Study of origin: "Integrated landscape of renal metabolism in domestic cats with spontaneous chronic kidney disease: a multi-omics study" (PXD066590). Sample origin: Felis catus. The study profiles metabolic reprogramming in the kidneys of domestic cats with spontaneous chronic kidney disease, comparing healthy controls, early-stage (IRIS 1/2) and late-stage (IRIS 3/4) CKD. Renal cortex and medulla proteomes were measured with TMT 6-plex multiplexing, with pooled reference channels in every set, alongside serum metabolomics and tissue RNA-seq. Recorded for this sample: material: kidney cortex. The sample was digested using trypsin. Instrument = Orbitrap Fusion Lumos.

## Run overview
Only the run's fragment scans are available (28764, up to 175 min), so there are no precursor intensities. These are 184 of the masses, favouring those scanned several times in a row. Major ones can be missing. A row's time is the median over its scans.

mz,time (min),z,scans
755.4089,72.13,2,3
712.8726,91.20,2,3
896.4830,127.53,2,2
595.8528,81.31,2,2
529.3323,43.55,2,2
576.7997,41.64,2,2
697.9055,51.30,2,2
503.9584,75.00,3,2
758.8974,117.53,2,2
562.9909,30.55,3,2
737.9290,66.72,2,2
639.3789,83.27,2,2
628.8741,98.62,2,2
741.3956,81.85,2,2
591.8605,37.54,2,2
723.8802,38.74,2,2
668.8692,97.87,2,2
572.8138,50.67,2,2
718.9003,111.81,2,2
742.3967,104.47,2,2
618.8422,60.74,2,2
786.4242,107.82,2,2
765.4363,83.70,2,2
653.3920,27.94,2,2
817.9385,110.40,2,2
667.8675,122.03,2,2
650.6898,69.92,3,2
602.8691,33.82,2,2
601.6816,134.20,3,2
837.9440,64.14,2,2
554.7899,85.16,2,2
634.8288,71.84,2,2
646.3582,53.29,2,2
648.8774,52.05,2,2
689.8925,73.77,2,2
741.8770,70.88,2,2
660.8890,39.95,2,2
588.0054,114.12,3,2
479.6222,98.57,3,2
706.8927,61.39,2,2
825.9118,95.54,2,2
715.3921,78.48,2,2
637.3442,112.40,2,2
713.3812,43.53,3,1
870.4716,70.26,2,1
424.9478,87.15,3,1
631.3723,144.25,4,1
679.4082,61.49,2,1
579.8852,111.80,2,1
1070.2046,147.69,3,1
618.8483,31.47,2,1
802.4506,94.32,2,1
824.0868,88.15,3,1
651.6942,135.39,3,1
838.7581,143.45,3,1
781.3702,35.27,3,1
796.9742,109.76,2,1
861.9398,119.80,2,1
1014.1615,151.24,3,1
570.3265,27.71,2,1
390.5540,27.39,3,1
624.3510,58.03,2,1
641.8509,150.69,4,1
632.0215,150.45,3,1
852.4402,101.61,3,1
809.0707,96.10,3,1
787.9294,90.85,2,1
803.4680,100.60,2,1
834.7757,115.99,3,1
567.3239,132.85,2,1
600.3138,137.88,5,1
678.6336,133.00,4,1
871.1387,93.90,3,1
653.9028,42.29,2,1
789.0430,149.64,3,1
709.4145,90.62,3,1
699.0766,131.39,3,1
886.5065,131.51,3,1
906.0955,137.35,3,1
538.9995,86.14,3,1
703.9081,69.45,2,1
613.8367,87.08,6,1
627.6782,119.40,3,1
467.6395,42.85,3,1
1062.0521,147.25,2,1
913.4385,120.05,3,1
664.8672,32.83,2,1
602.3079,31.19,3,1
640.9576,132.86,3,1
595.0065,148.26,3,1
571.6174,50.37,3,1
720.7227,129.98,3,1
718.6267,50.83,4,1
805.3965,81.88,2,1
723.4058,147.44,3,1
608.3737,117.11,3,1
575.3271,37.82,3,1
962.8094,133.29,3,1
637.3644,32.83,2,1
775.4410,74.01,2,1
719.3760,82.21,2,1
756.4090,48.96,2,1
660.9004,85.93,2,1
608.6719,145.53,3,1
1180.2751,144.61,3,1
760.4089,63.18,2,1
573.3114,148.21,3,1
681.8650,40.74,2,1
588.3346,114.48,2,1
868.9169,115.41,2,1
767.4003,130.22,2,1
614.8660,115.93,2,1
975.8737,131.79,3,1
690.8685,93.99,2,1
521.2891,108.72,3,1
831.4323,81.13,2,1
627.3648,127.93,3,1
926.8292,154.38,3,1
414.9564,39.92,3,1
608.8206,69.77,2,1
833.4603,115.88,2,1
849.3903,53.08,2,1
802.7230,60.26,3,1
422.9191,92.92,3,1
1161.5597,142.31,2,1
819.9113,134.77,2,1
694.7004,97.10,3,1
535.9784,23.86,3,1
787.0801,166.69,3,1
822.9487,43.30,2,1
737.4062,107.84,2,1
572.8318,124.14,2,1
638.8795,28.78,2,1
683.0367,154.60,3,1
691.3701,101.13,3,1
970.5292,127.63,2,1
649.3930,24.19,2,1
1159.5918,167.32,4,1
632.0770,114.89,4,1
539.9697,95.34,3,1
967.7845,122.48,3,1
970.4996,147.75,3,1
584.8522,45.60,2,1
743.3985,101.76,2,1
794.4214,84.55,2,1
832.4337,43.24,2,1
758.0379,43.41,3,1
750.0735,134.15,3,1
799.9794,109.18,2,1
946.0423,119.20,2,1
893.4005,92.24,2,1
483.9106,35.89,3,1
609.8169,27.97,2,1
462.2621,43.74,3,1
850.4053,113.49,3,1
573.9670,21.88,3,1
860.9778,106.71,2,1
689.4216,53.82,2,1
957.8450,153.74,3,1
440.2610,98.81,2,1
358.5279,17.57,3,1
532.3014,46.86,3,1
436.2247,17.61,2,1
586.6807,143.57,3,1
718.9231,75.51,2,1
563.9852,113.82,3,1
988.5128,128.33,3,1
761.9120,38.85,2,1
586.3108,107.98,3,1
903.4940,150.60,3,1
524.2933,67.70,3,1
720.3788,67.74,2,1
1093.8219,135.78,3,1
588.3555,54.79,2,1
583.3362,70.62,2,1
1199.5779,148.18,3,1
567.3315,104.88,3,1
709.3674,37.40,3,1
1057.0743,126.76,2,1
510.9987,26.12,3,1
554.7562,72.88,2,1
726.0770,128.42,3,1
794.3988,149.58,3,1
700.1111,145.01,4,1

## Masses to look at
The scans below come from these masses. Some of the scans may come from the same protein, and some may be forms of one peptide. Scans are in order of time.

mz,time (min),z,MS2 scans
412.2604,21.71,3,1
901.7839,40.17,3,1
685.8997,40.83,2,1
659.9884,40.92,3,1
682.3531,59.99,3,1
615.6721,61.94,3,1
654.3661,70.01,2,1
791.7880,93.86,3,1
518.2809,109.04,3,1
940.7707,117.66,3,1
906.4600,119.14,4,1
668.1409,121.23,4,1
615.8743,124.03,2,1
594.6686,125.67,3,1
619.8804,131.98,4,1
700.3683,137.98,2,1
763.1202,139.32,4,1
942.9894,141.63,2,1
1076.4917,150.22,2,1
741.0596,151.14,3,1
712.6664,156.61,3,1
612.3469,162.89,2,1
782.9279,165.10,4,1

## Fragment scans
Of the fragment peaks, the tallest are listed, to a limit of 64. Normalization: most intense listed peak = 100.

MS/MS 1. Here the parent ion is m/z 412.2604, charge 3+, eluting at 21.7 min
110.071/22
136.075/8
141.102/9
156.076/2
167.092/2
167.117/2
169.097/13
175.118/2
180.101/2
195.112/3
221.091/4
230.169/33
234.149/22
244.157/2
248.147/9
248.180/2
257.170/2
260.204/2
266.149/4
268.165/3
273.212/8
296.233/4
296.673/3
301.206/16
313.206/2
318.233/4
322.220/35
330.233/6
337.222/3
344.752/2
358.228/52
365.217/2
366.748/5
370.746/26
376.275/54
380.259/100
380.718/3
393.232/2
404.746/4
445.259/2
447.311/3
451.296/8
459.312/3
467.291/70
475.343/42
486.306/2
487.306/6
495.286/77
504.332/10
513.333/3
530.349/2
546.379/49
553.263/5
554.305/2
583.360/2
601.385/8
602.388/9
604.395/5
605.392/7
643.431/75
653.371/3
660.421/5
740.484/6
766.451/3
Best match: (tmt)-AGHPPAVK(tmt) (99%)
Source protein: Death associated protein (DAP, A0ABI7Y887)
Ions assigned:
110.071/22 (imm. H)
136.075/8 (?)
141.102/9 (int(PA-CO))
156.076/2 (?)
167.092/2 (?)
167.117/2 (int(PP-CO))
169.097/13 (int(PA))
175.118/2 (?)
180.101/2 (?)
195.112/3 (int(PP))
221.091/4 (?)
230.169/33 (tag ion)
234.149/22 (?)
244.157/2 (?)
248.147/9 (b3++)
248.180/2 (?)
257.170/2 (?)
260.204/2 (?)
266.149/4 (int(PPA))
268.165/3 (int(PAV))
273.212/8 (a1+)
296.233/4 (?)
296.673/3 (b4++)
301.206/16 (b1+)
313.206/2 (?)
318.233/4 (?)
322.220/35 (y4++)
330.233/6 (a2+)
337.222/3 (?)
344.752/2 (?)
358.228/52 (b2+)
365.217/2 (int(PPAV))
366.748/5 (?)
370.746/26 (y5++)
376.275/54 (y1+)
380.259/100 (?)
380.718/3 (b6++)
393.232/2 (?)
404.746/4 (?)
445.259/2 (?)
447.311/3 (?)
451.296/8 (?)
459.312/3 (?)
467.291/70 (a3+)
475.343/42 (y2+)
486.306/2 (?)
487.306/6 (?)
495.286/77 (b3+)
504.332/10 (?)
513.333/3 (?)
530.349/2 (?)
546.379/49 (y3+)
553.263/5 (?)
554.305/2 (?)
583.360/2 (?)
601.385/8 (?)
602.388/9 (?)
604.395/5 (?)
605.392/7 (?)
643.431/75 (y4+)
653.371/3 (?)
660.421/5 (?)
740.484/6 (y5+)
766.451/3 (?)

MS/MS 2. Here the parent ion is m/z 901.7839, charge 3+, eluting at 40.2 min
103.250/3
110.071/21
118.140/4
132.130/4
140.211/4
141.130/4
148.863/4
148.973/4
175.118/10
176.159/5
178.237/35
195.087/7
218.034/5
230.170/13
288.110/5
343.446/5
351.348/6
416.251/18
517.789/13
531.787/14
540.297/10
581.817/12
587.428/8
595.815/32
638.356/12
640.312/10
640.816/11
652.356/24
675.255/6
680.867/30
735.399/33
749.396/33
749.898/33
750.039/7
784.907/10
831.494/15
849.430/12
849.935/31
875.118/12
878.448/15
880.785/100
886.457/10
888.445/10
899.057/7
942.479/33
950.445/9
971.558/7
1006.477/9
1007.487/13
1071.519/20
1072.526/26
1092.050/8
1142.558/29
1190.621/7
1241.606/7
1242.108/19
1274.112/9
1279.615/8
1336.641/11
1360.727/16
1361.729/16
Best match: (tmt)-K(tmt)EDAC(cam)QLGHAEGPC(cam)LGM(ox)VTR (99%)
Source protein: Protein AMBP (AMBP, E1CJT2)
Ions assigned:
103.250/3 (?)
110.071/21 (imm. H)
118.140/4 (?)
132.130/4 (?)
140.211/4 (?)
141.130/4 (?)
148.863/4 (?)
148.973/4 (?)
175.118/10 (y1+)
176.159/5 (?)
178.237/35 (?)
195.087/7 (?)
218.034/5 (?)
230.170/13 (tag ion)
288.110/5 (?)
343.446/5 (?)
351.348/6 (?)
416.251/18 (b3++)
517.789/13 (?)
531.787/14 (b5++)
540.297/10 (?)
581.817/12 (?)
587.428/8 (b1+)
595.815/32 (b6++)
638.356/12 (?)
640.312/10 (?)
640.816/11 (?)
652.356/24 (b7++)
675.255/6 (?)
680.867/30 (b8++)
735.399/33 (?)
749.396/33 (b9++)
749.898/33 (b9++ isotope)
750.039/7 (?)
784.907/10 (?)
831.494/15 (b3+)
849.430/12 (b11++)
849.935/31 (?)
875.118/12 (?)
878.448/15 (?)
880.785/100 (?)
886.457/10 (?)
888.445/10 (?)
899.057/7 (?)
942.479/33 (y9-CH4SO+)
950.445/9 (?)
971.558/7 (?)
1006.477/9 (y9+)
1007.487/13 (?)
1071.519/20 (y10-CH4SO+)
1072.526/26 (y10-CH4SO+ isotope)
1092.050/8 (?)
1142.558/29 (y11-CH4SO+)
1190.621/7 (b6+)
1241.606/7 (?)
1242.108/19 (?)
1274.112/9 (?)
1279.615/8 (y12-CH4SO+)
1336.641/11 (y13-CH4SO+)
1360.727/16 (b8+)
1361.729/16 (b8+ isotope)

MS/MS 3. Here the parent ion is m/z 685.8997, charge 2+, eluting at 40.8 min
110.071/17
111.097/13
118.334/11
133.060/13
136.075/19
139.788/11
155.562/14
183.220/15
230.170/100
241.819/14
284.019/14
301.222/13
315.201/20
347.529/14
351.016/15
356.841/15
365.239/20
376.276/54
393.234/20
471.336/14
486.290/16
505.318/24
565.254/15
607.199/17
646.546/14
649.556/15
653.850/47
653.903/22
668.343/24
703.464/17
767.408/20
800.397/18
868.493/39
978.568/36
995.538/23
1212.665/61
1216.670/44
Best match: (tmt)-YSTSVVEK(tmt) (99%)
Source protein: RAB11 family interacting protein 5 (RAB11FIP5, A0ABI7XL84)
Ions assigned:
110.071/17 (?)
111.097/13 (?)
118.334/11 (?)
133.060/13 (?)
136.075/19 (imm. Y)
139.788/11 (?)
155.562/14 (?)
183.220/15 (?)
230.170/100 (tag ion)
241.819/14 (?)
284.019/14 (?)
301.222/13 (?)
315.201/20 (?)
347.529/14 (?)
351.016/15 (?)
356.841/15 (?)
365.239/20 (a1+)
376.276/54 (y1+)
393.234/20 (b1+)
471.336/14 (?)
486.290/16 (?)
505.318/24 (y2+)
565.254/15 (?)
607.199/17 (?)
646.546/14 (?)
649.556/15 (?)
653.850/47 (?)
653.903/22 (?)
668.343/24 (b4+)
703.464/17 (y4+)
767.408/20 (b5+)
800.397/18 (?)
868.493/39 (?)
978.568/36 (y7+)
995.538/23 (b7+)
1212.665/61 (?)
1216.670/44 (?)

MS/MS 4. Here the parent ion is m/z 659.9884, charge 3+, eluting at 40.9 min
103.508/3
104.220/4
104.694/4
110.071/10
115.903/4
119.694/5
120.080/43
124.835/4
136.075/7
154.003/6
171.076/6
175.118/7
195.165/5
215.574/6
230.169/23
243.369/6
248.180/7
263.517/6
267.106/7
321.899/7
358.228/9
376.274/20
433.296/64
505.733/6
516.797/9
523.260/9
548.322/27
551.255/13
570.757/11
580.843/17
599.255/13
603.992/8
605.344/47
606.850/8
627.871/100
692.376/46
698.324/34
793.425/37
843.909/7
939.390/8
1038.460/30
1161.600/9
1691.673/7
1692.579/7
Best match: VGQEHFPNEFTSGDGK(tmt) (99%)
Source protein: CN hydrolase domain-containing protein (UPB1, A0ABI8A9B9)
Ions assigned:
103.508/3 (?)
104.220/4 (?)
104.694/4 (?)
110.071/10 (imm. H)
115.903/4 (?)
119.694/5 (?)
120.080/43 (imm. F)
124.835/4 (?)
136.075/7 (?)
154.003/6 (?)
171.076/6 (?)
175.118/7 (?)
195.165/5 (?)
215.574/6 (?)
230.169/23 (tag ion)
243.369/6 (?)
248.180/7 (?)
263.517/6 (?)
267.106/7 (int(EH))
321.899/7 (?)
358.228/9 (?)
376.274/20 (y1+)
433.296/64 (y2+)
505.733/6 (?)
516.797/9 (?)
523.260/9 (a5+)
548.322/27 (y3+)
551.255/13 (b5+)
570.757/11 (?)
580.843/17 (?)
599.255/13 (?)
603.992/8 (?)
605.344/47 (y4+)
606.850/8 (?)
627.871/100 (?)
692.376/46 (y5+)
698.324/34 (b6+)
793.425/37 (y6+)
843.909/7 (?)
939.390/8 (?)
1038.460/30 (b9+)
1161.600/9 (?)
1691.673/7 (?)
1692.579/7 (?)

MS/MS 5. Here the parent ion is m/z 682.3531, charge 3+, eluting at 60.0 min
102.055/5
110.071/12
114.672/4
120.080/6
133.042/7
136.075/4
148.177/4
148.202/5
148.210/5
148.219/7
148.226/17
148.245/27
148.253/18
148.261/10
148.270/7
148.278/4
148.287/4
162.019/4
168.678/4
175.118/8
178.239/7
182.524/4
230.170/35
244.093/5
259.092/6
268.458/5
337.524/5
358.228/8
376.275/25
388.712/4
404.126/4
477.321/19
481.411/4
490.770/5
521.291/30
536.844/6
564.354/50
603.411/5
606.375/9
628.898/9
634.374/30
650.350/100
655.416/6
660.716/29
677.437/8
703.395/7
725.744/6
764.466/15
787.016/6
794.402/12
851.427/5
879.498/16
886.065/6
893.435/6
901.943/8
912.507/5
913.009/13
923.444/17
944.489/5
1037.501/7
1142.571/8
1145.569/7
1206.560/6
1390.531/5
Best match: not identified

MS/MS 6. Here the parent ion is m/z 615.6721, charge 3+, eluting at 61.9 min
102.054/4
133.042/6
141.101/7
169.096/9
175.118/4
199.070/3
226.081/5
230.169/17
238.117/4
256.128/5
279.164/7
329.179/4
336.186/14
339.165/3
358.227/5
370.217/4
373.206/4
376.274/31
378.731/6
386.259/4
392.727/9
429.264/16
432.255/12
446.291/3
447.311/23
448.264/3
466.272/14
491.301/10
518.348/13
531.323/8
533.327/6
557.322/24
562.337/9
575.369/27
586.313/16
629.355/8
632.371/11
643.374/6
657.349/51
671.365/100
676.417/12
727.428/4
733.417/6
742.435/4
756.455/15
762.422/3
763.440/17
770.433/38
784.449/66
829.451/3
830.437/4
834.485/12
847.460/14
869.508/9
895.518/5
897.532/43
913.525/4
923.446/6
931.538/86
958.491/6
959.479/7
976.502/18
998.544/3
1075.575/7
Best match: (tmt)-ANGGGALVENTTVGISR (99%)
Source protein: N-acetyltaurine hydrolase (PTER, A0ABI7YS32)
Ions assigned:
102.054/4 (imm. E)
133.042/6 (?)
141.101/7 (?)
169.096/9 (?)
175.118/4 (y1+)
199.070/3 (?)
226.081/5 (?)
230.169/17 (tag ion)
238.117/4 (?)
256.128/5 (?)
279.164/7 (?)
329.179/4 (?)
336.186/14 (?)
339.165/3 (?)
358.227/5 (?)
370.217/4 (?)
373.206/4 (?)
376.274/31 (?)
378.731/6 (?)
386.259/4 (?)
392.727/9 (?)
429.264/16 (?)
432.255/12 (y4+)
446.291/3 (?)
447.311/23 (?)
448.264/3 (?)
466.272/14 (?)
491.301/10 (?)
518.348/13 (?)
531.323/8 (y5+)
533.327/6 (?)
557.322/24 (?)
562.337/9 (?)
575.369/27 (?)
586.313/16 (b5+)
629.355/8 (a6+)
632.371/11 (y6+)
643.374/6 (?)
657.349/51 (b6+)
671.365/100 (?)
676.417/12 (?)
727.428/4 (?)
733.417/6 (y7+)
742.435/4 (a7+)
756.455/15 (?)
762.422/3 (?)
763.440/17 (?)
770.433/38 (b7+)
784.449/66 (?)
829.451/3 (y8-H2O+)
830.437/4 (y8-NH3+)
834.485/12 (?)
847.460/14 (y8+)
869.508/9 (b8+)
895.518/5 (?)
897.532/43 (?)
913.525/4 (?)
923.446/6 (?)
931.538/86 (?)
958.491/6 (y9-H2O+)
959.479/7 (y9-NH3+)
976.502/18 (y9+)
998.544/3 (b9+)
1075.575/7 (y10+)

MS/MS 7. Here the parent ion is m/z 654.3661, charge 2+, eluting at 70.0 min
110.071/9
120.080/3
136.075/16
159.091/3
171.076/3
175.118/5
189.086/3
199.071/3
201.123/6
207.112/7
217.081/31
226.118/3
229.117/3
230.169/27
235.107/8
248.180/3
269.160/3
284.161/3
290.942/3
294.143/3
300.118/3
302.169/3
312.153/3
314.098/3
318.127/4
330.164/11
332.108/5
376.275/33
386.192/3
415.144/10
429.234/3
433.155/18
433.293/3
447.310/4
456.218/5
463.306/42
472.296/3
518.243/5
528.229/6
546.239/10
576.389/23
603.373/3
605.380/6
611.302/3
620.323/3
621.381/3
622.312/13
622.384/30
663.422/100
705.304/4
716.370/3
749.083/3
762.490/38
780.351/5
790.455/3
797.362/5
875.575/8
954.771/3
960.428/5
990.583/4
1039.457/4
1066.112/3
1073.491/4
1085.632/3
Best match: TDTDLVSLSK(tmt) (99%)
Source protein: Carbonyl reductase [NADPH] 2-like (A0ABI7Y459)
Ions assigned:
110.071/9 (?)
120.080/3 (?)
136.075/16 (?)
159.091/3 (?)
171.076/3 (?)
175.118/5 (?)
189.086/3 (a2+)
199.071/3 (b2-H2O+)
201.123/6 (int(SL))
207.112/7 (?)
217.081/31 (b2+)
226.118/3 (?)
229.117/3 (int(DL))
230.169/27 (tag ion)
235.107/8 (?)
248.180/3 (?)
269.160/3 (?)
284.161/3 (?)
290.942/3 (?)
294.143/3 (?)
300.118/3 (b3-H2O+)
302.169/3 (?)
312.153/3 (int(TDL-H2O))
314.098/3 (int(DTD-H2O))
318.127/4 (b3+)
330.164/11 (int(TDL))
332.108/5 (int(DTD))
376.275/33 (y1+)
386.192/3 (?)
415.144/10 (b4-H2O+)
429.234/3 (int(TDLV))
433.155/18 (b4+)
433.293/3 (?)
447.310/4 (?)
456.218/5 (?)
463.306/42 (y2+)
472.296/3 (?)
518.243/5 (a5+)
528.229/6 (b5-H2O+)
546.239/10 (b5+)
576.389/23 (y3+)
603.373/3 (?)
605.380/6 (?)
611.302/3 (?)
620.323/3 (?)
621.381/3 (?)
622.312/13 (?)
622.384/30 (?)
663.422/100 (y4+)
705.304/4 (?)
716.370/3 (?)
749.083/3 (?)
762.490/38 (y5+)
780.351/5 (?)
790.455/3 (?)
797.362/5 (?)
875.575/8 (y6+)
954.771/3 (?)
960.428/5 (?)
990.583/4 (?)
1039.457/4 (?)
1066.112/3 (?)
1073.491/4 (?)
1085.632/3 (?)

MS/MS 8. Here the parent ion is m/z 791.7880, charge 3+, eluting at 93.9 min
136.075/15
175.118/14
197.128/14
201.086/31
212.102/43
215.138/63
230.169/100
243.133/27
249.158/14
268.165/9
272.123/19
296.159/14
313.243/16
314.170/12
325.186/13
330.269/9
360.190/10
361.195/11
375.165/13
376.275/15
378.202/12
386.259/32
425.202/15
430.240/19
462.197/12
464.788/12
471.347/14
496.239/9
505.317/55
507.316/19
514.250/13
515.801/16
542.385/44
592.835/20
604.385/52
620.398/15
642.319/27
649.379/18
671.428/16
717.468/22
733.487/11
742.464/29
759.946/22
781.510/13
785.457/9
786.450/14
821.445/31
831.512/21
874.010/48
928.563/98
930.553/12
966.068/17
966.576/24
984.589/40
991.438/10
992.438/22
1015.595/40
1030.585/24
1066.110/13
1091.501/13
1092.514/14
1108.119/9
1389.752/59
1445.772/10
Best match: ELAEAIK(tmt)PNYSPNIVK(tmt)E (99%)
Source protein: CN hydrolase domain-containing protein (UPB1, A0ABI8A9B9)
Ions assigned:
136.075/15 (imm. Y)
175.118/14 (?)
197.128/14 (?)
201.086/31 (int(AE))
212.102/43 (int(PN))
215.138/63 (a2+)
230.169/100 (tag ion)
243.133/27 (b2+)
249.158/14 (?)
268.165/9 (?)
272.123/19 (int(AEA))
296.159/14 (b3-H2O+)
313.243/16 (?)
314.170/12 (b3+)
325.186/13 (int(PNI))
330.269/9 (?)
360.190/10 (?)
361.195/11 (?)
375.165/13 (int(PNY))
376.275/15 (?)
378.202/12 (?)
386.259/32 (?)
425.202/15 (b4-H2O+)
430.240/19 (?)
462.197/12 (int(PNYS))
464.788/12 (y6++)
471.347/14 (int(IK(tmt)))
496.239/9 (b5-H2O+)
505.317/55 (y2+)
507.316/19 (?)
514.250/13 (b5+)
515.801/16 (?)
542.385/44 (int(AIK(tmt)))
592.835/20 (?)
604.385/52 (y3+)
620.398/15 (?)
642.319/27 (?)
649.379/18 (?)
671.428/16 (int(EAIK(tmt)))
717.468/22 (y4+)
733.487/11 (?)
742.464/29 (?)
759.946/22 (?)
781.510/13 (int(PNIVK(tmt)))
785.457/9 (?)
786.450/14 (?)
821.445/31 (?)
831.512/21 (y5+)
874.010/48 (y11++)
928.563/98 (y6+)
930.553/12 (y12++)
966.068/17 (y13++)
966.576/24 (b7-H2O+)
984.589/40 (b7+)
991.438/10 (?)
992.438/22 (?)
1015.595/40 (y7+)
1030.585/24 (y14++)
1066.110/13 (y15++)
1091.501/13 (?)
1092.514/14 (?)
1108.119/9 (?)
1389.752/59 (y10+)
1445.772/10 (b11+)

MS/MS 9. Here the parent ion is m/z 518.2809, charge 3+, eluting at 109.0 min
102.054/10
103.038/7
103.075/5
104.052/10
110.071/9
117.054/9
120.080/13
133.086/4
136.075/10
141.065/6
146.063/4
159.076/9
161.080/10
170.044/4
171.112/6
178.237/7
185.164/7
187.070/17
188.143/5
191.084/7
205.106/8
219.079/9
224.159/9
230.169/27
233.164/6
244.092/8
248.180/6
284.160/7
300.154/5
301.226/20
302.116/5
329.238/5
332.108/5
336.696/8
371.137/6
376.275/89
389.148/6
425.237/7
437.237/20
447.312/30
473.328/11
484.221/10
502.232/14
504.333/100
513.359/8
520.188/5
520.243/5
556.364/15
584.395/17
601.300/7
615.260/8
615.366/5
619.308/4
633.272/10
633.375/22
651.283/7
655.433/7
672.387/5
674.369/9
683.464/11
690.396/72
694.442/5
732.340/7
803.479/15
Best match: MSMSTLVLGEGAK(tmt) (99%)
Source protein: Protein AMBP (AMBP, E1CJT2)
Ions assigned:
102.054/10 (imm. E)
103.038/7 (?)
103.075/5 (?)
104.052/10 (imm. M)
110.071/9 (?)
117.054/9 (?)
120.080/13 (?)
133.086/4 (?)
136.075/10 (?)
141.065/6 (?)
146.063/4 (?)
159.076/9 (int(GE-CO))
161.080/10 (?)
170.044/4 (?)
171.112/6 (int(LG))
178.237/7 (?)
185.164/7 (?)
187.070/17 (int(GE))
188.143/5 (?)
191.084/7 (a2+)
205.106/8 (?)
219.079/9 (b2+)
224.159/9 (y2++)
230.169/27 (tag ion)
233.164/6 (?)
244.092/8 (int(GEG))
248.180/6 (?)
284.160/7 (?)
300.154/5 (int(LGE))
301.226/20 (?)
302.116/5 (?)
329.238/5 (?)
332.108/5 (b3-H2O+)
336.696/8 (y5-H2O++)
371.137/6 (?)
376.275/89 (y1+)
389.148/6 (?)
425.237/7 (?)
437.237/20 (?)
447.312/30 (y2+)
473.328/11 (?)
484.221/10 (?)
502.232/14 (?)
504.333/100 (y3+)
513.359/8 (?)
520.188/5 (b5-H2O+)
520.243/5 (?)
556.364/15 (?)
584.395/17 (?)
601.300/7 (?)
615.260/8 (?)
615.366/5 (y4-H2O+)
619.308/4 (?)
633.272/10 (b6-H2O+)
633.375/22 (y4+)
651.283/7 (b6+)
655.433/7 (?)
672.387/5 (y5-H2O+)
674.369/9 (?)
683.464/11 (?)
690.396/72 (y5+)
694.442/5 (?)
732.340/7 (b7-H2O+)
803.479/15 (y6+)

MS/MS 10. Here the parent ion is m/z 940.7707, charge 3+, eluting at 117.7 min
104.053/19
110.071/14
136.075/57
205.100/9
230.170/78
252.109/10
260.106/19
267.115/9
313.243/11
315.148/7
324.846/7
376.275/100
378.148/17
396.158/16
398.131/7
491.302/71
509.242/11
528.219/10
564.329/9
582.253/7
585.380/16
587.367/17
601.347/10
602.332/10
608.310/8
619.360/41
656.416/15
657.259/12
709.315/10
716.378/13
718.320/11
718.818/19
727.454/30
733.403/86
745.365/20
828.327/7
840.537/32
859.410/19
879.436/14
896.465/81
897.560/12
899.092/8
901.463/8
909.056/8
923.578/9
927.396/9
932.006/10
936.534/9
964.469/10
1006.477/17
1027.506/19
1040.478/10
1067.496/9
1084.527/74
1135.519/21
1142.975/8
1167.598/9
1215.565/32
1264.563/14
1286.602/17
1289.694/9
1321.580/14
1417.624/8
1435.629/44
Best match: MTYLVHNFEEGGGVAMGMYNQDK(tmt) (99%)
Source protein: Isocitrate dehydrogenase [NADP] (IDH1, A0ABI7YFB6)
Ions assigned:
104.053/19 (imm. M)
110.071/14 (imm. H)
136.075/57 (imm. Y)
205.100/9 (a2+)
230.170/78 (tag ion)
252.109/10 (int(HN))
260.106/19 (int(AMG))
267.115/9 (?)
313.243/11 (?)
315.148/7 (?)
324.846/7 (?)
376.275/100 (y1+)
378.148/17 (b3-H2O+)
396.158/16 (b3+)
398.131/7 (?)
491.302/71 (y2+)
509.242/11 (b4+)
528.219/10 (int(HNFE))
564.329/9 (?)
582.253/7 (?)
585.380/16 (?)
587.367/17 (?)
601.347/10 (y3-H2O+)
602.332/10 (y3-NH3+)
608.310/8 (b5+)
619.360/41 (y3+)
656.416/15 (?)
657.259/12 (?)
709.315/10 (b13-H2O++)
716.378/13 (y4-NH3+)
718.320/11 (b13++)
718.818/19 (b13++ isotope)
727.454/30 (?)
733.403/86 (y4+)
745.365/20 (b6+)
828.327/7 (?)
840.537/32 (?)
859.410/19 (b7+)
879.436/14 (y5-NH3+)
896.465/81 (y5+)
897.560/12 (?)
899.092/8 (?)
901.463/8 (?)
909.056/8 (?)
923.578/9 (?)
927.396/9 (?)
932.006/10 (?)
936.534/9 (?)
964.469/10 (?)
1006.477/17 (b8+)
1027.506/19 (y6+)
1040.478/10 (?)
1067.496/9 (y7-NH3+)
1084.527/74 (y7+)
1135.519/21 (b9+)
1142.975/8 (?)
1167.598/9 (?)
1215.565/32 (y8+)
1264.563/14 (b10+)
1286.602/17 (y9+)
1289.694/9 (?)
1321.580/14 (b11+)
1417.624/8 (b13-H2O+)
1435.629/44 (b13+)

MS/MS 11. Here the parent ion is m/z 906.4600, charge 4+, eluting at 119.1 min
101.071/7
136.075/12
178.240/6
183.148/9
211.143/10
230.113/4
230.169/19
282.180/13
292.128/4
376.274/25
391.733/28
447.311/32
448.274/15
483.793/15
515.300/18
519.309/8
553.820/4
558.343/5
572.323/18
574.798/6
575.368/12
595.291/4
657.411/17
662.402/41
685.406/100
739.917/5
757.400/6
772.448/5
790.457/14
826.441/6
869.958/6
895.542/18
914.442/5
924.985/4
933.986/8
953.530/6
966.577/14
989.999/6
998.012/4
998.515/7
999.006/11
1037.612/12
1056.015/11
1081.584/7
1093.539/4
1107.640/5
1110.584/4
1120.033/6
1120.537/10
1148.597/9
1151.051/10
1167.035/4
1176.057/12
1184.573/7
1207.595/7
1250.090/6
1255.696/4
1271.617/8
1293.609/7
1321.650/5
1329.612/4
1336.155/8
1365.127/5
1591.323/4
Best match: (tmt)-VADGLPLAASMQEDEQ(deam)SGRDLQQYQSQAK(tmt) (65%); (tmt)-VADGLPLAASMQEDEQSGRDLQ(deam)QYQSQAK(tmt) (10%)
Source protein: Vesicle-trafficking protein SEC22b (SEC22B, A0ABI8AGX0), if the peptide is right
Ions assigned for the first candidate:
101.071/7 (imm. Q)
136.075/12 (imm. Y)
178.240/6 (?)
183.148/9 (int(LP-CO))
211.143/10 (int(LP))
230.113/4 (int(AAS))
230.169/19 (tag ion)
282.180/13 (int(PLA))
292.128/4 (int(QY))
376.274/25 (y1+)
391.733/28 (?)
447.311/32 (y2+)
448.274/15 (?)
483.793/15 (?)
515.300/18 (b3+)
519.309/8 (?)
553.820/4 (?)
558.343/5 (y3-NH3+)
572.323/18 (b4+)
574.798/6 (?)
575.368/12 (y3+)
595.291/4 (?)
657.411/17 (a5+)
662.402/41 (y4+)
685.406/100 (b5+)
739.917/5 (?)
757.400/6 (?)
772.448/5 (y5-H2O+)
790.457/14 (y5+)
826.441/6 (?)
869.958/6 (?)
895.542/18 (b7+)
914.442/5 (?)
924.985/4 (y14-H2O++)
933.986/8 (y14++)
953.530/6 (y6+)
966.577/14 (b8+)
989.999/6 (y15-NH3++)
998.012/4 (?)
998.515/7 (y15++)
999.006/11 (?)
1037.612/12 (b9+)
1056.015/11 (y16++)
1081.584/7 (y7+)
1093.539/4 (b19++)
1107.640/5 (?)
1110.584/4 (?)
1120.033/6 (?)
1120.537/10 (y17++)
1148.597/9 (?)
1151.051/10 (b20++)
1167.035/4 (?)
1176.057/12 (y18-NH3++)
1184.573/7 (y18++)
1207.595/7 (b21++)
1250.090/6 (y19++)
1255.696/4 (b11+)
1271.617/8 (b22++)
1293.609/7 (y20++)
1321.650/5 (?)
1329.612/4 (?)
1336.155/8 (?)
1365.127/5 (?)
1591.323/4 (?)

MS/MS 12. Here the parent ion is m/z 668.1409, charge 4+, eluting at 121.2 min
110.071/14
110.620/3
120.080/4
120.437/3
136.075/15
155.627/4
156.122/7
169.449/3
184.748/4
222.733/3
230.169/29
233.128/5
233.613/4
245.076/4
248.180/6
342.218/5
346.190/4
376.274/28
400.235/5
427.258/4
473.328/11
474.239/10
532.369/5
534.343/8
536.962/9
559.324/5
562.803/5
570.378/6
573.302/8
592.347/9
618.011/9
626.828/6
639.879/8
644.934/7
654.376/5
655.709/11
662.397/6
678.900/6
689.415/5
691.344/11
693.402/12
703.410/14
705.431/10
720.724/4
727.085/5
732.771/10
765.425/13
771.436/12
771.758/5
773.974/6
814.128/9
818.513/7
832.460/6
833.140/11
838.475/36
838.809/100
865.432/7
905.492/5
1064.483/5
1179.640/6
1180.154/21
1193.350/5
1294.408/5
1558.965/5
Best match: (tmt)-EDK(tmt)YEEEIK(tmt)ILTDK(tmt) (99%)
Source protein: Tropomyosin 3 (TPM3, A0ABI7ZJ59)
Ions assigned:
110.071/14 (?)
110.620/3 (?)
120.080/4 (?)
120.437/3 (?)
136.075/15 (imm. Y)
155.627/4 (?)
156.122/7 (?)
169.449/3 (?)
184.748/4 (?)
222.733/3 (?)
230.169/29 (tag ion)
233.128/5 (?)
233.613/4 (?)
245.076/4 (?)
248.180/6 (?)
342.218/5 (?)
346.190/4 (?)
376.274/28 (y1+)
400.235/5 (?)
427.258/4 (?)
473.328/11 (?)
474.239/10 (b2+)
532.369/5 (?)
534.343/8 (?)
536.962/9 (?)
559.324/5 (?)
562.803/5 (?)
570.378/6 (?)
573.302/8 (?)
592.347/9 (y3+)
618.011/9 (b9+++)
626.828/6 (b6++)
639.879/8 (?)
644.934/7 (y7++)
654.376/5 (?)
655.709/11 (b10+++)
662.397/6 (?)
678.900/6 (?)
689.415/5 (?)
691.344/11 (b7++)
693.402/12 (b11+++)
703.410/14 (?)
705.431/10 (y4+)
720.724/4 (?)
727.085/5 (b12+++)
732.771/10 (y12+++)
765.425/13 (b13+++)
771.436/12 (?)
771.758/5 (?)
773.974/6 (y9++)
814.128/9 (?)
818.513/7 (y5+)
832.460/6 (?)
833.140/11 (?)
838.475/36 (?)
838.809/100 (?)
865.432/7 (?)
905.492/5 (?)
1064.483/5 (?)
1179.640/6 (?)
1180.154/21 (?)
1193.350/5 (?)
1294.408/5 (?)
1558.965/5 (?)

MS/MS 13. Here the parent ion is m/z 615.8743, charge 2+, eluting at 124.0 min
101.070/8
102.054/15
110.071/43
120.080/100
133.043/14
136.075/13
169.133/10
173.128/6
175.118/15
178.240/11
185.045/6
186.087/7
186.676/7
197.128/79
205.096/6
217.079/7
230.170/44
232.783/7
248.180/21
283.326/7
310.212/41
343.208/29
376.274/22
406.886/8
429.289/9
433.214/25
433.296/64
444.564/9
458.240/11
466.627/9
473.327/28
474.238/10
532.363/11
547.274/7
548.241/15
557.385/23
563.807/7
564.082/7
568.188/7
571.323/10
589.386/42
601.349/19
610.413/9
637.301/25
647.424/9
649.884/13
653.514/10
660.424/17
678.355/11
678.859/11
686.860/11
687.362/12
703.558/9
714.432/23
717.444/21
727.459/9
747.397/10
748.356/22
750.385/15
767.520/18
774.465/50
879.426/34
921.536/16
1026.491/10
Best match: unidentified

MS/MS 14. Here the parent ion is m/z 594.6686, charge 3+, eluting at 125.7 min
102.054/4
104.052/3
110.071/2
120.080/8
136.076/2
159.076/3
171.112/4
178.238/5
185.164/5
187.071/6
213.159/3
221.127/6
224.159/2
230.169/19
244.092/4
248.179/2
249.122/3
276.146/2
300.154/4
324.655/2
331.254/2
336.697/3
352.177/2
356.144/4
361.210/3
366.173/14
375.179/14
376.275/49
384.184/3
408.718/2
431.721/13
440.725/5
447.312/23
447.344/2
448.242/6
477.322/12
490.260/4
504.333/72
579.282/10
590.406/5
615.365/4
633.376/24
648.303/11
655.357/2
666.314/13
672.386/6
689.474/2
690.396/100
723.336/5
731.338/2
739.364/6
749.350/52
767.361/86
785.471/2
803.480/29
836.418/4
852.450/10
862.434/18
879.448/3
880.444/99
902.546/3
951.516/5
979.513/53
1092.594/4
Against scan 9, the neutral mass is about 229.16 Da heavier. Shared peaks include scan 9's y1+, y2+, y2++, y3+, y4+, y5+ and y6+. Shifted by that mass: scan 9's b2+ to 448.242, b6+ to 880.444.
Best match: (tmt)-MSMSTLVLGEGAK(tmt) (99%)
Source protein: Protein AMBP (AMBP, E1CJT2)
Ions assigned:
102.054/4 (imm. E)
104.052/3 (imm. M)
110.071/2 (?)
120.080/8 (?)
136.076/2 (?)
159.076/3 (int(GE-CO))
171.112/4 (int(LG))
178.238/5 (?)
185.164/5 (int(LV-CO))
187.071/6 (int(GE))
213.159/3 (int(LV))
221.127/6 (?)
224.159/2 (y2++)
230.169/19 (tag ion)
244.092/4 (int(GEG))
248.179/2 (?)
249.122/3 (?)
276.146/2 (?)
300.154/4 (int(LGE))
324.655/2 (?)
331.254/2 (?)
336.697/3 (y5-H2O++)
352.177/2 (?)
356.144/4 (?)
361.210/3 (b1+)
366.173/14 (?)
375.179/14 (?)
376.275/49 (y1+)
384.184/3 (?)
408.718/2 (?)
431.721/13 (?)
440.725/5 (?)
447.312/23 (y2+)
447.344/2 (?)
448.242/6 (b2+)
477.322/12 (?)
490.260/4 (?)
504.333/72 (y3+)
579.282/10 (b3+)
590.406/5 (?)
615.365/4 (y4-H2O+)
633.376/24 (y4+)
648.303/11 (b4-H2O+)
655.357/2 (?)
666.314/13 (b4+)
672.386/6 (y5-H2O+)
689.474/2 (?)
690.396/100 (y5+)
723.336/5 (?)
731.338/2 (?)
739.364/6 (a5+)
749.350/52 (b5-H2O+)
767.361/86 (b5+)
785.471/2 (y6-H2O+)
803.480/29 (y6+)
836.418/4 (?)
852.450/10 (a6+)
862.434/18 (b6-H2O+)
879.448/3 (?)
880.444/99 (b6+)
902.546/3 (y7+)
951.516/5 (a7+)
979.513/53 (b7+)
1092.594/4 (b8+)

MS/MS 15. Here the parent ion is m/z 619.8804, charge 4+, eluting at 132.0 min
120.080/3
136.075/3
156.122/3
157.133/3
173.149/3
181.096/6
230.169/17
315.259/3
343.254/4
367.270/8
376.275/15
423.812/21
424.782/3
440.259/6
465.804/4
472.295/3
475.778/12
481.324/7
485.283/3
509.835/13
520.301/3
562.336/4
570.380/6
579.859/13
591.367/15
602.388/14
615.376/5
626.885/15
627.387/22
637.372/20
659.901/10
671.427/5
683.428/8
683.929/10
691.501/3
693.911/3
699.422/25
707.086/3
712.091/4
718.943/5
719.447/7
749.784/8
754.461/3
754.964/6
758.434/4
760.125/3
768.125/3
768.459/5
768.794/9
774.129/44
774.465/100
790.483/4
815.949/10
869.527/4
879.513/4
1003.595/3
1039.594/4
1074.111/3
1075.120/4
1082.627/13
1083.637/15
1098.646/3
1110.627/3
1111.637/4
Best match: (tmt)-LEK(tmt)TIDDLEDK(tmt)LK(tmt) (99%)
Source protein: Tropomyosin 3 (TPM3, A0ABI7ZJ59)
Ions assigned:
120.080/3 (?)
136.075/3 (?)
156.122/3 (?)
157.133/3 (?)
173.149/3 (?)
181.096/6 (?)
230.169/17 (tag ion)
315.259/3 (a1+)
343.254/4 (b1+)
367.270/8 (?)
376.275/15 (y1+)
423.812/21 (y3++)
424.782/3 (?)
440.259/6 (?)
465.804/4 (b4++)
472.295/3 (b2+)
475.778/12 (?)
481.324/7 (y4++)
485.283/3 (?)
509.835/13 (?)
520.301/3 (?)
562.336/4 (?)
570.380/6 (?)
579.859/13 (b6++)
591.367/15 (?)
602.388/14 (y6++)
615.376/5 (p-H2O++++)
626.885/15 (?)
627.387/22 (?)
637.372/20 (b7++)
659.901/10 (y7++)
671.427/5 (?)
683.428/8 (?)
683.929/10 (?)
691.501/3 (?)
693.911/3 (b8++)
699.422/25 (?)
707.086/3 (?)
712.091/4 (y12+++)
718.943/5 (?)
719.447/7 (?)
749.784/8 (?)
754.461/3 (?)
754.964/6 (?)
758.434/4 (b9++)
760.125/3 (?)
768.125/3 (?)
768.459/5 (?)
768.794/9 (?)
774.129/44 (?)
774.465/100 (?)
790.483/4 (?)
815.949/10 (b10++)
869.527/4 (?)
879.513/4 (?)
1003.595/3 (?)
1039.594/4 (?)
1074.111/3 (?)
1075.120/4 (?)
1082.627/13 (?)
1083.637/15 (?)
1098.646/3 (?)
1110.627/3 (?)
1111.637/4 (?)

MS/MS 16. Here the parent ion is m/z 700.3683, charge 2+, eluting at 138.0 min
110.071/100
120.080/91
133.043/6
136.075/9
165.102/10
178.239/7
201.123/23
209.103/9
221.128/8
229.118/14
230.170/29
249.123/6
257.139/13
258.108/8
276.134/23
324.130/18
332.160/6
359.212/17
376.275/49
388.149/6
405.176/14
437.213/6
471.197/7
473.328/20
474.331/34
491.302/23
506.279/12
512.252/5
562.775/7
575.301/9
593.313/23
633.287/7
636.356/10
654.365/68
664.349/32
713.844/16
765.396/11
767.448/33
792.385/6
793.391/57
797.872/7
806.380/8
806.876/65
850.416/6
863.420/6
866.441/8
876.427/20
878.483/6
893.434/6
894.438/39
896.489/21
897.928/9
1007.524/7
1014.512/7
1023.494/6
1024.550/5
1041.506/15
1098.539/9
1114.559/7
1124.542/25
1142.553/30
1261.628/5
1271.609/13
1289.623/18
Best match: DIFQEIYDK(tmt) (99%)
Source protein: Isocitrate dehydrogenase [NADP] (IDH1, A0ABI7YFB6)
Ions assigned:
110.071/100 (?)
120.080/91 (imm. F)
133.043/6 (?)
136.075/9 (imm. Y)
165.102/10 (?)
178.239/7 (?)
201.123/23 (a2+)
209.103/9 (?)
221.128/8 (?)
229.118/14 (b2+)
230.170/29 (tag ion)
249.123/6 (?)
257.139/13 (?)
258.108/8 (?)
276.134/23 (?)
324.130/18 (?)
332.160/6 (?)
359.212/17 (?)
376.275/49 (y1+)
388.149/6 (?)
405.176/14 (int(FQE))
437.213/6 (?)
471.197/7 (?)
473.328/20 (?)
474.331/34 (?)
491.302/23 (y2+)
506.279/12 (?)
512.252/5 (?)
562.775/7 (?)
575.301/9 (?)
593.313/23 (?)
633.287/7 (b5+)
636.356/10 (y3-H2O+)
654.365/68 (y3+)
664.349/32 (?)
713.844/16 (?)
765.396/11 (?)
767.448/33 (y4+)
792.385/6 (?)
793.391/57 (?)
797.872/7 (?)
806.380/8 (?)
806.876/65 (?)
850.416/6 (?)
863.420/6 (?)
866.441/8 (?)
876.427/20 (?)
878.483/6 (y5-H2O+)
893.434/6 (?)
894.438/39 (?)
896.489/21 (y5+)
897.928/9 (?)
1007.524/7 (y6-NH3+)
1014.512/7 (?)
1023.494/6 (?)
1024.550/5 (y6+)
1041.506/15 (?)
1098.539/9 (?)
1114.559/7 (?)
1124.542/25 (?)
1142.553/30 (?)
1261.628/5 (?)
1271.609/13 (?)
1289.623/18 (?)

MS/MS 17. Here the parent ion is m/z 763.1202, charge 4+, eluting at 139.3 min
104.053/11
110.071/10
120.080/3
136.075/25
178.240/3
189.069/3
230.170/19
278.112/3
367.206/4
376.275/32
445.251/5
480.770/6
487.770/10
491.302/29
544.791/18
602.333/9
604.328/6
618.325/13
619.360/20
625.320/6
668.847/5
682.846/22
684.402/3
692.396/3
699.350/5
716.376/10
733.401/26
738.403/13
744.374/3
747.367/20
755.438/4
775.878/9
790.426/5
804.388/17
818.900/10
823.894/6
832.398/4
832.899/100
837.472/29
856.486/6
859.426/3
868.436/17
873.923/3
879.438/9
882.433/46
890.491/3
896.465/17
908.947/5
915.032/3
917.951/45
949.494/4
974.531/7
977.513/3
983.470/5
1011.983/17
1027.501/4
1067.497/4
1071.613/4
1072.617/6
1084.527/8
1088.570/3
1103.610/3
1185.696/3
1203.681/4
Relative to scan 10, the neutral mass is about 229.16 Da heavier. Recurring here: that scan's y1+, y2+, y3+, y4+, y5+, y6+ and y7+. Moved by the same mass: scan 10's b3+ to 625.320, b4+ to 738.403, b5+ to 837.472, b6+ to 974.531, b7+ to 1088.570.
Best match: (tmt)-MTYLVHNFEEGGGVAMGMYNQDK(tmt) (99%)
Source protein: Isocitrate dehydrogenase [NADP] (IDH1, A0ABI7YFB6)
Ions assigned:
104.053/11 (imm. M)
110.071/10 (imm. H)
120.080/3 (imm. F)
136.075/25 (imm. Y)
178.240/3 (?)
189.069/3 (int(MG))
230.170/19 (tag ion)
278.112/3 (int(YN))
367.206/4 (y4++)
376.275/32 (y1+)
445.251/5 (?)
480.770/6 (?)
487.770/10 (b6++)
491.302/29 (y2+)
544.791/18 (b7++)
602.333/9 (y3-NH3+)
604.328/6 (?)
618.325/13 (b8++)
619.360/20 (y3+)
625.320/6 (b3+)
668.847/5 (?)
682.846/22 (b9++)
684.402/3 (?)
692.396/3 (?)
699.350/5 (?)
716.376/10 (y4-NH3+)
733.401/26 (y4+)
738.403/13 (b4+)
744.374/3 (?)
747.367/20 (b10++)
755.438/4 (?)
775.878/9 (b11++)
790.426/5 (?)
804.388/17 (b12++)
818.900/10 (?)
823.894/6 (b13-H2O++)
832.398/4 (?)
832.899/100 (b13++)
837.472/29 (b5+)
856.486/6 (?)
859.426/3 (?)
868.436/17 (?)
873.923/3 (b14-NH3++)
879.438/9 (y5-NH3+)
882.433/46 (b14++)
890.491/3 (?)
896.465/17 (y5+)
908.947/5 (b15-H2O++)
915.032/3 (?)
917.951/45 (b15++)
949.494/4 (?)
974.531/7 (b6+)
977.513/3 (?)
983.470/5 (b16++)
1011.983/17 (b17++)
1027.501/4 (y6+)
1067.497/4 (y7-NH3+)
1071.613/4 (?)
1072.617/6 (?)
1084.527/8 (y7+)
1088.570/3 (b7+)
1103.610/3 (?)
1185.696/3 (?)
1203.681/4 (?)

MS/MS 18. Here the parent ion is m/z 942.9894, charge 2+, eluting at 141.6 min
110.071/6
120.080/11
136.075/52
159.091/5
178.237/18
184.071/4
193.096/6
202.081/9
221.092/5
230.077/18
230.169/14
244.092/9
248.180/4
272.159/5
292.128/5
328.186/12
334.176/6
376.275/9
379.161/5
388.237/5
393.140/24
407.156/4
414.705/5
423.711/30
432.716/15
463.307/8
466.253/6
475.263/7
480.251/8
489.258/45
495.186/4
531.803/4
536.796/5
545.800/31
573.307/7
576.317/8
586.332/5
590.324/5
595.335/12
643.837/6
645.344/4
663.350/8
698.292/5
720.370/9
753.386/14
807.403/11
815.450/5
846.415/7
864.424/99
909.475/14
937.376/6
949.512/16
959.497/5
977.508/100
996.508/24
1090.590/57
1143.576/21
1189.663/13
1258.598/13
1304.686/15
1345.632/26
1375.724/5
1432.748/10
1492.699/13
Best match: (tmt)-SASTSGSGILVDAGYLAS (99%)
Source protein: Carbonyl reductase [NADPH] 2-like (A0ABI7Y459)
Ions assigned:
110.071/6 (?)
120.080/11 (?)
136.075/52 (imm. Y)
159.091/5 (?)
178.237/18 (?)
184.071/4 (int(GSG-H2O))
193.096/6 (int(GY-CO))
202.081/9 (int(GSG))
221.092/5 (int(GY))
230.077/18 (?)
230.169/14 (tag ion)
244.092/9 (int(DAG))
248.180/4 (?)
272.159/5 (y3-H2O+)
292.128/5 (int(AGY))
328.186/12 (int(LVD))
334.176/6 (int(GYL))
376.275/9 (?)
379.161/5 (?)
388.237/5 (b2+)
393.140/24 (?)
407.156/4 (int(DAGY))
414.705/5 (?)
423.711/30 (?)
432.716/15 (?)
463.307/8 (?)
466.253/6 (?)
475.263/7 (?)
480.251/8 (?)
489.258/45 (?)
495.186/4 (?)
531.803/4 (?)
536.796/5 (?)
545.800/31 (?)
573.307/7 (?)
576.317/8 (b4+)
586.332/5 (?)
590.324/5 (?)
595.335/12 (?)
643.837/6 (?)
645.344/4 (b5-H2O+)
663.350/8 (b5+)
698.292/5 (?)
720.370/9 (b6+)
753.386/14 (?)
807.403/11 (b7+)
815.450/5 (?)
846.415/7 (b8-H2O+)
864.424/99 (b8+)
909.475/14 (?)
937.376/6 (?)
949.512/16 (a9+)
959.497/5 (b9-H2O+)
977.508/100 (b9+)
996.508/24 (?)
1090.590/57 (b10+)
1143.576/21 (?)
1189.663/13 (b11+)
1258.598/13 (?)
1304.686/15 (b12+)
1345.632/26 (?)
1375.724/5 (b13+)
1432.748/10 (b14+)
1492.699/13 (?)

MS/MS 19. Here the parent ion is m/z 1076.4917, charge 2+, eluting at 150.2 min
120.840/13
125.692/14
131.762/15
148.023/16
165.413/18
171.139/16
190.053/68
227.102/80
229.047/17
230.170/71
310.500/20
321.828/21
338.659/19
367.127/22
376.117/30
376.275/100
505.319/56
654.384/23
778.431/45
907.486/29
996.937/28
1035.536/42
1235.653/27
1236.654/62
Best match: (ac)-M(ox)EGPEWESLEQC(cam)LEK(tmt) (98%)
Source protein: CN hydrolase domain-containing protein (UPB1, A0ABI8A9B9)
Ions assigned:
120.840/13 (?)
125.692/14 (?)
131.762/15 (?)
148.023/16 (?)
165.413/18 (?)
171.139/16 (?)
190.053/68 (b1+)
227.102/80 (int(PE))
229.047/17 (?)
230.170/71 (tag ion)
310.500/20 (?)
321.828/21 (?)
338.659/19 (?)
367.127/22 (?)
376.117/30 (b3+)
376.275/100 (y1+)
505.319/56 (y2+)
654.384/23 (?)
778.431/45 (y4+)
907.486/29 (?)
996.937/28 (?)
1035.536/42 (y6+)
1235.653/27 (y8+)
1236.654/62 (?)

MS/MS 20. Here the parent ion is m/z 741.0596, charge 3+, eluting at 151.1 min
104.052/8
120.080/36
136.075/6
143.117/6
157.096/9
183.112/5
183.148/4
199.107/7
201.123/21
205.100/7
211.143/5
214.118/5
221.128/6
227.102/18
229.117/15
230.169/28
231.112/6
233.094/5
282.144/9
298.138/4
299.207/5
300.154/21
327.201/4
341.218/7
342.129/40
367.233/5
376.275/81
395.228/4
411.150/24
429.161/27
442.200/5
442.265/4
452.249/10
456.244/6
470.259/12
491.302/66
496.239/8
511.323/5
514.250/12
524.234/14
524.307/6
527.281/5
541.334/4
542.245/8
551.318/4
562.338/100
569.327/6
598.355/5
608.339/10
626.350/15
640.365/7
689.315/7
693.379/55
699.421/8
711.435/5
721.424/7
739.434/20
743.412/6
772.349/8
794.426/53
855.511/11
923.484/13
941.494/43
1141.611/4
Best match: EVALGVGIPEDSIFTMADK(tmt) (99%)
Source protein: Protein AMBP (AMBP, E1CJT2)
Ions assigned:
104.052/8 (imm. M)
120.080/36 (imm. F)
136.075/6 (?)
143.117/6 (?)
157.096/9 (int(GV))
183.112/5 (?)
183.148/4 (int(IP-CO))
199.107/7 (int(PE-CO))
201.123/21 (a2+)
205.100/7 (int(TM-CO))
211.143/5 (int(IP))
214.118/5 (int(GVG))
221.128/6 (?)
227.102/18 (int(PE))
229.117/15 (b2+)
230.169/28 (tag ion)
231.112/6 (?)
233.094/5 (int(TM))
282.144/9 (b3-H2O+)
298.138/4 (?)
299.207/5 (?)
300.154/21 (b3+)
327.201/4 (int(LGVG))
341.218/7 (int(VALG))
342.129/40 (int(PED))
367.233/5 (int(VGIP))
376.275/81 (y1+)
395.228/4 (b4-H2O+)
411.150/24 (?)
429.161/27 (int(PEDS))
442.200/5 (?)
442.265/4 (a5+)
452.249/10 (b5-H2O+)
456.244/6 (?)
470.259/12 (b5+)
491.302/66 (y2+)
496.239/8 (?)
511.323/5 (?)
514.250/12 (?)
524.234/14 (?)
524.307/6 (?)
527.281/5 (?)
541.334/4 (a6+)
542.245/8 (int(PEDSI))
551.318/4 (b6-H2O+)
562.338/100 (y3+)
569.327/6 (b6+)
598.355/5 (a7+)
608.339/10 (b7-H2O+)
626.350/15 (b7+)
640.365/7 (?)
689.315/7 (int(PEDSIF))
693.379/55 (y4+)
699.421/8 (?)
711.435/5 (a8+)
721.424/7 (b8-H2O+)
739.434/20 (b8+)
743.412/6 (?)
772.349/8 (?)
794.426/53 (y5+)
855.511/11 (?)
923.484/13 (y6-H2O+)
941.494/43 (y6+)
1141.611/4 (y8+)

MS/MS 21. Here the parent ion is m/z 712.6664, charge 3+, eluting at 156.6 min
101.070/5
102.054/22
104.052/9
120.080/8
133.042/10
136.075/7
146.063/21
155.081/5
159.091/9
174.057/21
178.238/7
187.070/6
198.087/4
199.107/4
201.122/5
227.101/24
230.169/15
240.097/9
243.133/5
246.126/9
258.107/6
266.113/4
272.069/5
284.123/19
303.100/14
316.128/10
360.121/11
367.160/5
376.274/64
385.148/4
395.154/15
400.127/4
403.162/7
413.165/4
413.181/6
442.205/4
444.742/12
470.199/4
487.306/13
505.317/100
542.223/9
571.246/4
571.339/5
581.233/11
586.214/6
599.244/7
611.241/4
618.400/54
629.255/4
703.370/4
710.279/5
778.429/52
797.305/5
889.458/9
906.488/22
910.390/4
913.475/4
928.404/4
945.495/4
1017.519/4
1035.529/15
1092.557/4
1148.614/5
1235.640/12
Against scan 19, this peptide measures about 15.99 Da lighter. The peaks in common include scan 19's y1+, y2+, y4+, y6+ and y8+. Moved by the same mass: scan 19's b1+ to 174.057, b3+ to 360.121.
Best match: (ac)-MEGPEWESLEQC(cam)LEK(tmt) (99%)
Source protein: CN hydrolase domain-containing protein (UPB1, A0ABI8A9B9)
Ions assigned:
101.070/5 (imm. Q)
102.054/22 (imm. E)
104.052/9 (imm. M)
120.080/8 (?)
133.042/10 (imm. C(cam))
136.075/7 (?)
146.063/21 (a1+)
155.081/5 (int(GP))
159.091/9 (imm. W)
174.057/21 (b1+)
178.238/7 (?)
187.070/6 (int(EG))
198.087/4 (?)
199.107/4 (int(PE-CO))
201.122/5 (int(SL))
227.101/24 (int(PE))
230.169/15 (tag ion)
240.097/9 (int(EQ-H2O))
243.133/5 (int(LE))
246.126/9 (?)
258.107/6 (int(EQ))
266.113/4 (int(EGP-H2O))
272.069/5 (?)
284.123/19 (int(EGP))
303.100/14 (b2+)
316.128/10 (int(EW))
360.121/11 (b3+)
367.160/5 (?)
376.274/64 (y1+)
385.148/4 (int(WES-H2O))
395.154/15 (?)
400.127/4 (?)
403.162/7 (int(WES))
413.165/4 (int(EGPE))
413.181/6 (int(PEW))
442.205/4 (?)
444.742/12 (y5-H2O++)
470.199/4 (int(GPEW))
487.306/13 (y2-H2O+)
505.317/100 (y2+)
542.223/9 (int(PEWE))
571.246/4 (?)
571.339/5 (?)
581.233/11 (?)
586.214/6 (b5+)
599.244/7 (?)
611.241/4 (?)
618.400/54 (y3+)
629.255/4 (int(PEWES))
703.370/4 (?)
710.279/5 (?)
778.429/52 (y4+)
797.305/5 (?)
889.458/9 (y5-NH3+)
906.488/22 (y5+)
910.390/4 (?)
913.475/4 (?)
928.404/4 (?)
945.495/4 (?)
1017.519/4 (y6-H2O+)
1035.529/15 (y6+)
1092.557/4 (?)
1148.614/5 (y7+)
1235.640/12 (y8+)

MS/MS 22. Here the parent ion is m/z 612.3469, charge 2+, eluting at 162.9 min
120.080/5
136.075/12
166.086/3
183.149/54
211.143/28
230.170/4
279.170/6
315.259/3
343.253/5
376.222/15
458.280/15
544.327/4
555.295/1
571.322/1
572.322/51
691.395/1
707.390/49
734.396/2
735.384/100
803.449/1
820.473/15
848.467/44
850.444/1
Best match: unknown

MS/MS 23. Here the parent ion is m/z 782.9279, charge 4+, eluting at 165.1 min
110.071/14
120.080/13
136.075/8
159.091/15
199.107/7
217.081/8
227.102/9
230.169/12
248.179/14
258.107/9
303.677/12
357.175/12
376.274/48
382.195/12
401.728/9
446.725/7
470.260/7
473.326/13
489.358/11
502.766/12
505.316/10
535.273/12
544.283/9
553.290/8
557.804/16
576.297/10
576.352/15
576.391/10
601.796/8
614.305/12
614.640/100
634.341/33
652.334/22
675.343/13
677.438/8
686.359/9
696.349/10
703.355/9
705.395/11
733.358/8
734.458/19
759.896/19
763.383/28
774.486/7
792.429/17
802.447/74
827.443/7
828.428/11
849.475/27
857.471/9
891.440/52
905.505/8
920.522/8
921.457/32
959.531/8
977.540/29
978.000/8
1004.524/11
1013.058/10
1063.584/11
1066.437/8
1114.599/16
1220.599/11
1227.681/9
Best match: (tmt)-AM(ox)SVEQLTDVLINEILHGADGTSIK(tmt) (99%)
Source protein: N-acetyltaurine hydrolase (PTER, A0ABI7YS32)
Ions assigned:
110.071/14 (imm. H)
120.080/13 (?)
136.075/8 (?)
159.091/15 (?)
199.107/7 (?)
217.081/8 (?)
227.102/9 (?)
230.169/12 (tag ion)
248.179/14 (?)
258.107/9 (?)
303.677/12 (?)
357.175/12 (int(VEQ))
376.274/48 (y1+)
382.195/12 (?)
401.728/9 (?)
446.725/7 (?)
470.260/7 (int(VEQL))
473.326/13 (?)
489.358/11 (y2+)
502.766/12 (?)
505.316/10 (?)
535.273/12 (b3+)
544.283/9 (?)
553.290/8 (?)
557.804/16 (y9++)
576.297/10 (?)
576.352/15 (?)
576.391/10 (y3+)
601.796/8 (?)
614.305/12 (?)
614.640/100 (?)
634.341/33 (b4+)
652.334/22 (?)
675.343/13 (?)
677.438/8 (y4+)
686.359/9 (?)
696.349/10 (?)
703.355/9 (?)
705.395/11 (?)
733.358/8 (?)
734.458/19 (y5+)
759.896/19 (?)
763.383/28 (b5+)
774.486/7 (?)
792.429/17 (y13++)
802.447/74 (?)
827.443/7 (b6-CH4SO+)
828.428/11 (?)
849.475/27 (?)
857.471/9 (?)
891.440/52 (b6+)
905.505/8 (?)
920.522/8 (y7+)
921.457/32 (?)
959.531/8 (y8-H2O+)
977.540/29 (y8+)
978.000/8 (?)
1004.524/11 (b7+)
1013.058/10 (?)
1063.584/11 (?)
1066.437/8 (?)
1114.599/16 (y9+)
1220.599/11 (b9+)
1227.681/9 (y10+)

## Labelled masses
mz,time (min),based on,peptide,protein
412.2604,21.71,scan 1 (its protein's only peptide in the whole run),(tmt)-AGHPPAVK(tmt),DAP (rests on one peptide)
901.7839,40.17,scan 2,(tmt)-K(tmt)EDAC(cam)QLGHAEGPC(cam)LGM(ox)VTR,AMBP
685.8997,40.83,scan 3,(tmt)-YSTSVVEK(tmt),RAB11FIP5
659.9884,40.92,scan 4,VGQEHFPNEFTSGDGK(tmt),UPB1
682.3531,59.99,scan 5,unknown,-
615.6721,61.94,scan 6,(tmt)-ANGGGALVENTTVGISR,PTER
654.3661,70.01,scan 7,TDTDLVSLSK(tmt),Carbonyl reductase [NADPH] 2-like (A0ABI7Y459)
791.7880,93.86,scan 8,ELAEAIK(tmt)PNYSPNIVK(tmt)E,UPB1
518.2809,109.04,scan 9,MSMSTLVLGEGAK(tmt),AMBP
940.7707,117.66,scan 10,MTYLVHNFEEGGGVAMGMYNQDK(tmt),IDH1
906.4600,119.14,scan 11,(tmt)-VADGLPLAASMQEDEQ(deam)SGRDLQQYQSQAK(tmt) (uncertain),"SEC22B, if the peptide is right"
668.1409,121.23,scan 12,(tmt)-EDK(tmt)YEEEIK(tmt)ILTDK(tmt),TPM3
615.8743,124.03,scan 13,unknown,-
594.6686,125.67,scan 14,(tmt)-MSMSTLVLGEGAK(tmt),AMBP
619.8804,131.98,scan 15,(tmt)-LEK(tmt)TIDDLEDK(tmt)LK(tmt),TPM3
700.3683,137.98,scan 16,DIFQEIYDK(tmt),IDH1
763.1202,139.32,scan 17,(tmt)-MTYLVHNFEEGGGVAMGMYNQDK(tmt),IDH1
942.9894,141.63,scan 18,(tmt)-SASTSGSGILVDAGYLAS,Carbonyl reductase [NADPH] 2-like (A0ABI7Y459)
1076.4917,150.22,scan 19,(ac)-M(ox)EGPEWESLEQC(cam)LEK(tmt),UPB1
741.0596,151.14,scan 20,EVALGVGIPEDSIFTMADK(tmt),AMBP
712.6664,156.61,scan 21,(ac)-MEGPEWESLEQC(cam)LEK(tmt),UPB1
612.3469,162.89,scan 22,unknown,-
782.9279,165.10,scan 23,(tmt)-AM(ox)SVEQLTDVLINEILHGADGTSIK(tmt),PTER

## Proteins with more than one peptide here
- Scans 2, 9, 14 and 20: 3 peptides of Protein AMBP (AMBP, E1CJT2). These scans cover residues 63-75, 167-185 and 227-246 of its 352 residues.
- Scans 4, 8, 19 and 21: 3 peptides of CN hydrolase domain-containing protein (UPB1, A0ABI8A9B9). These scans cover residues 1-15, 289-304 and 368-384 of its 384 residues.
- Scans 6 and 23: 2 peptides of N-acetyltaurine hydrolase (PTER, A0ABI7YS32). These scans cover residues 104-120 and 154-178 of its 364 residues.
- Scans 7 and 18: 2 peptides of Carbonyl reductase [NADPH] 2-like (A0ABI7Y459). These scans cover residues 110-119 and 297-314 of its 314 residues.
- Scans 10, 16 and 17: 2 peptides of Isocitrate dehydrogenase [NADP] (IDH1, A0ABI7YFB6). These scans cover residues 165-187 and 225-233 of its 425 residues.
- Scans 12 and 15: 2 peptides of Tropomyosin 3 (TPM3, A0ABI7ZJ59). These scans cover residues 219-232 and 250-262 of its 285 residues.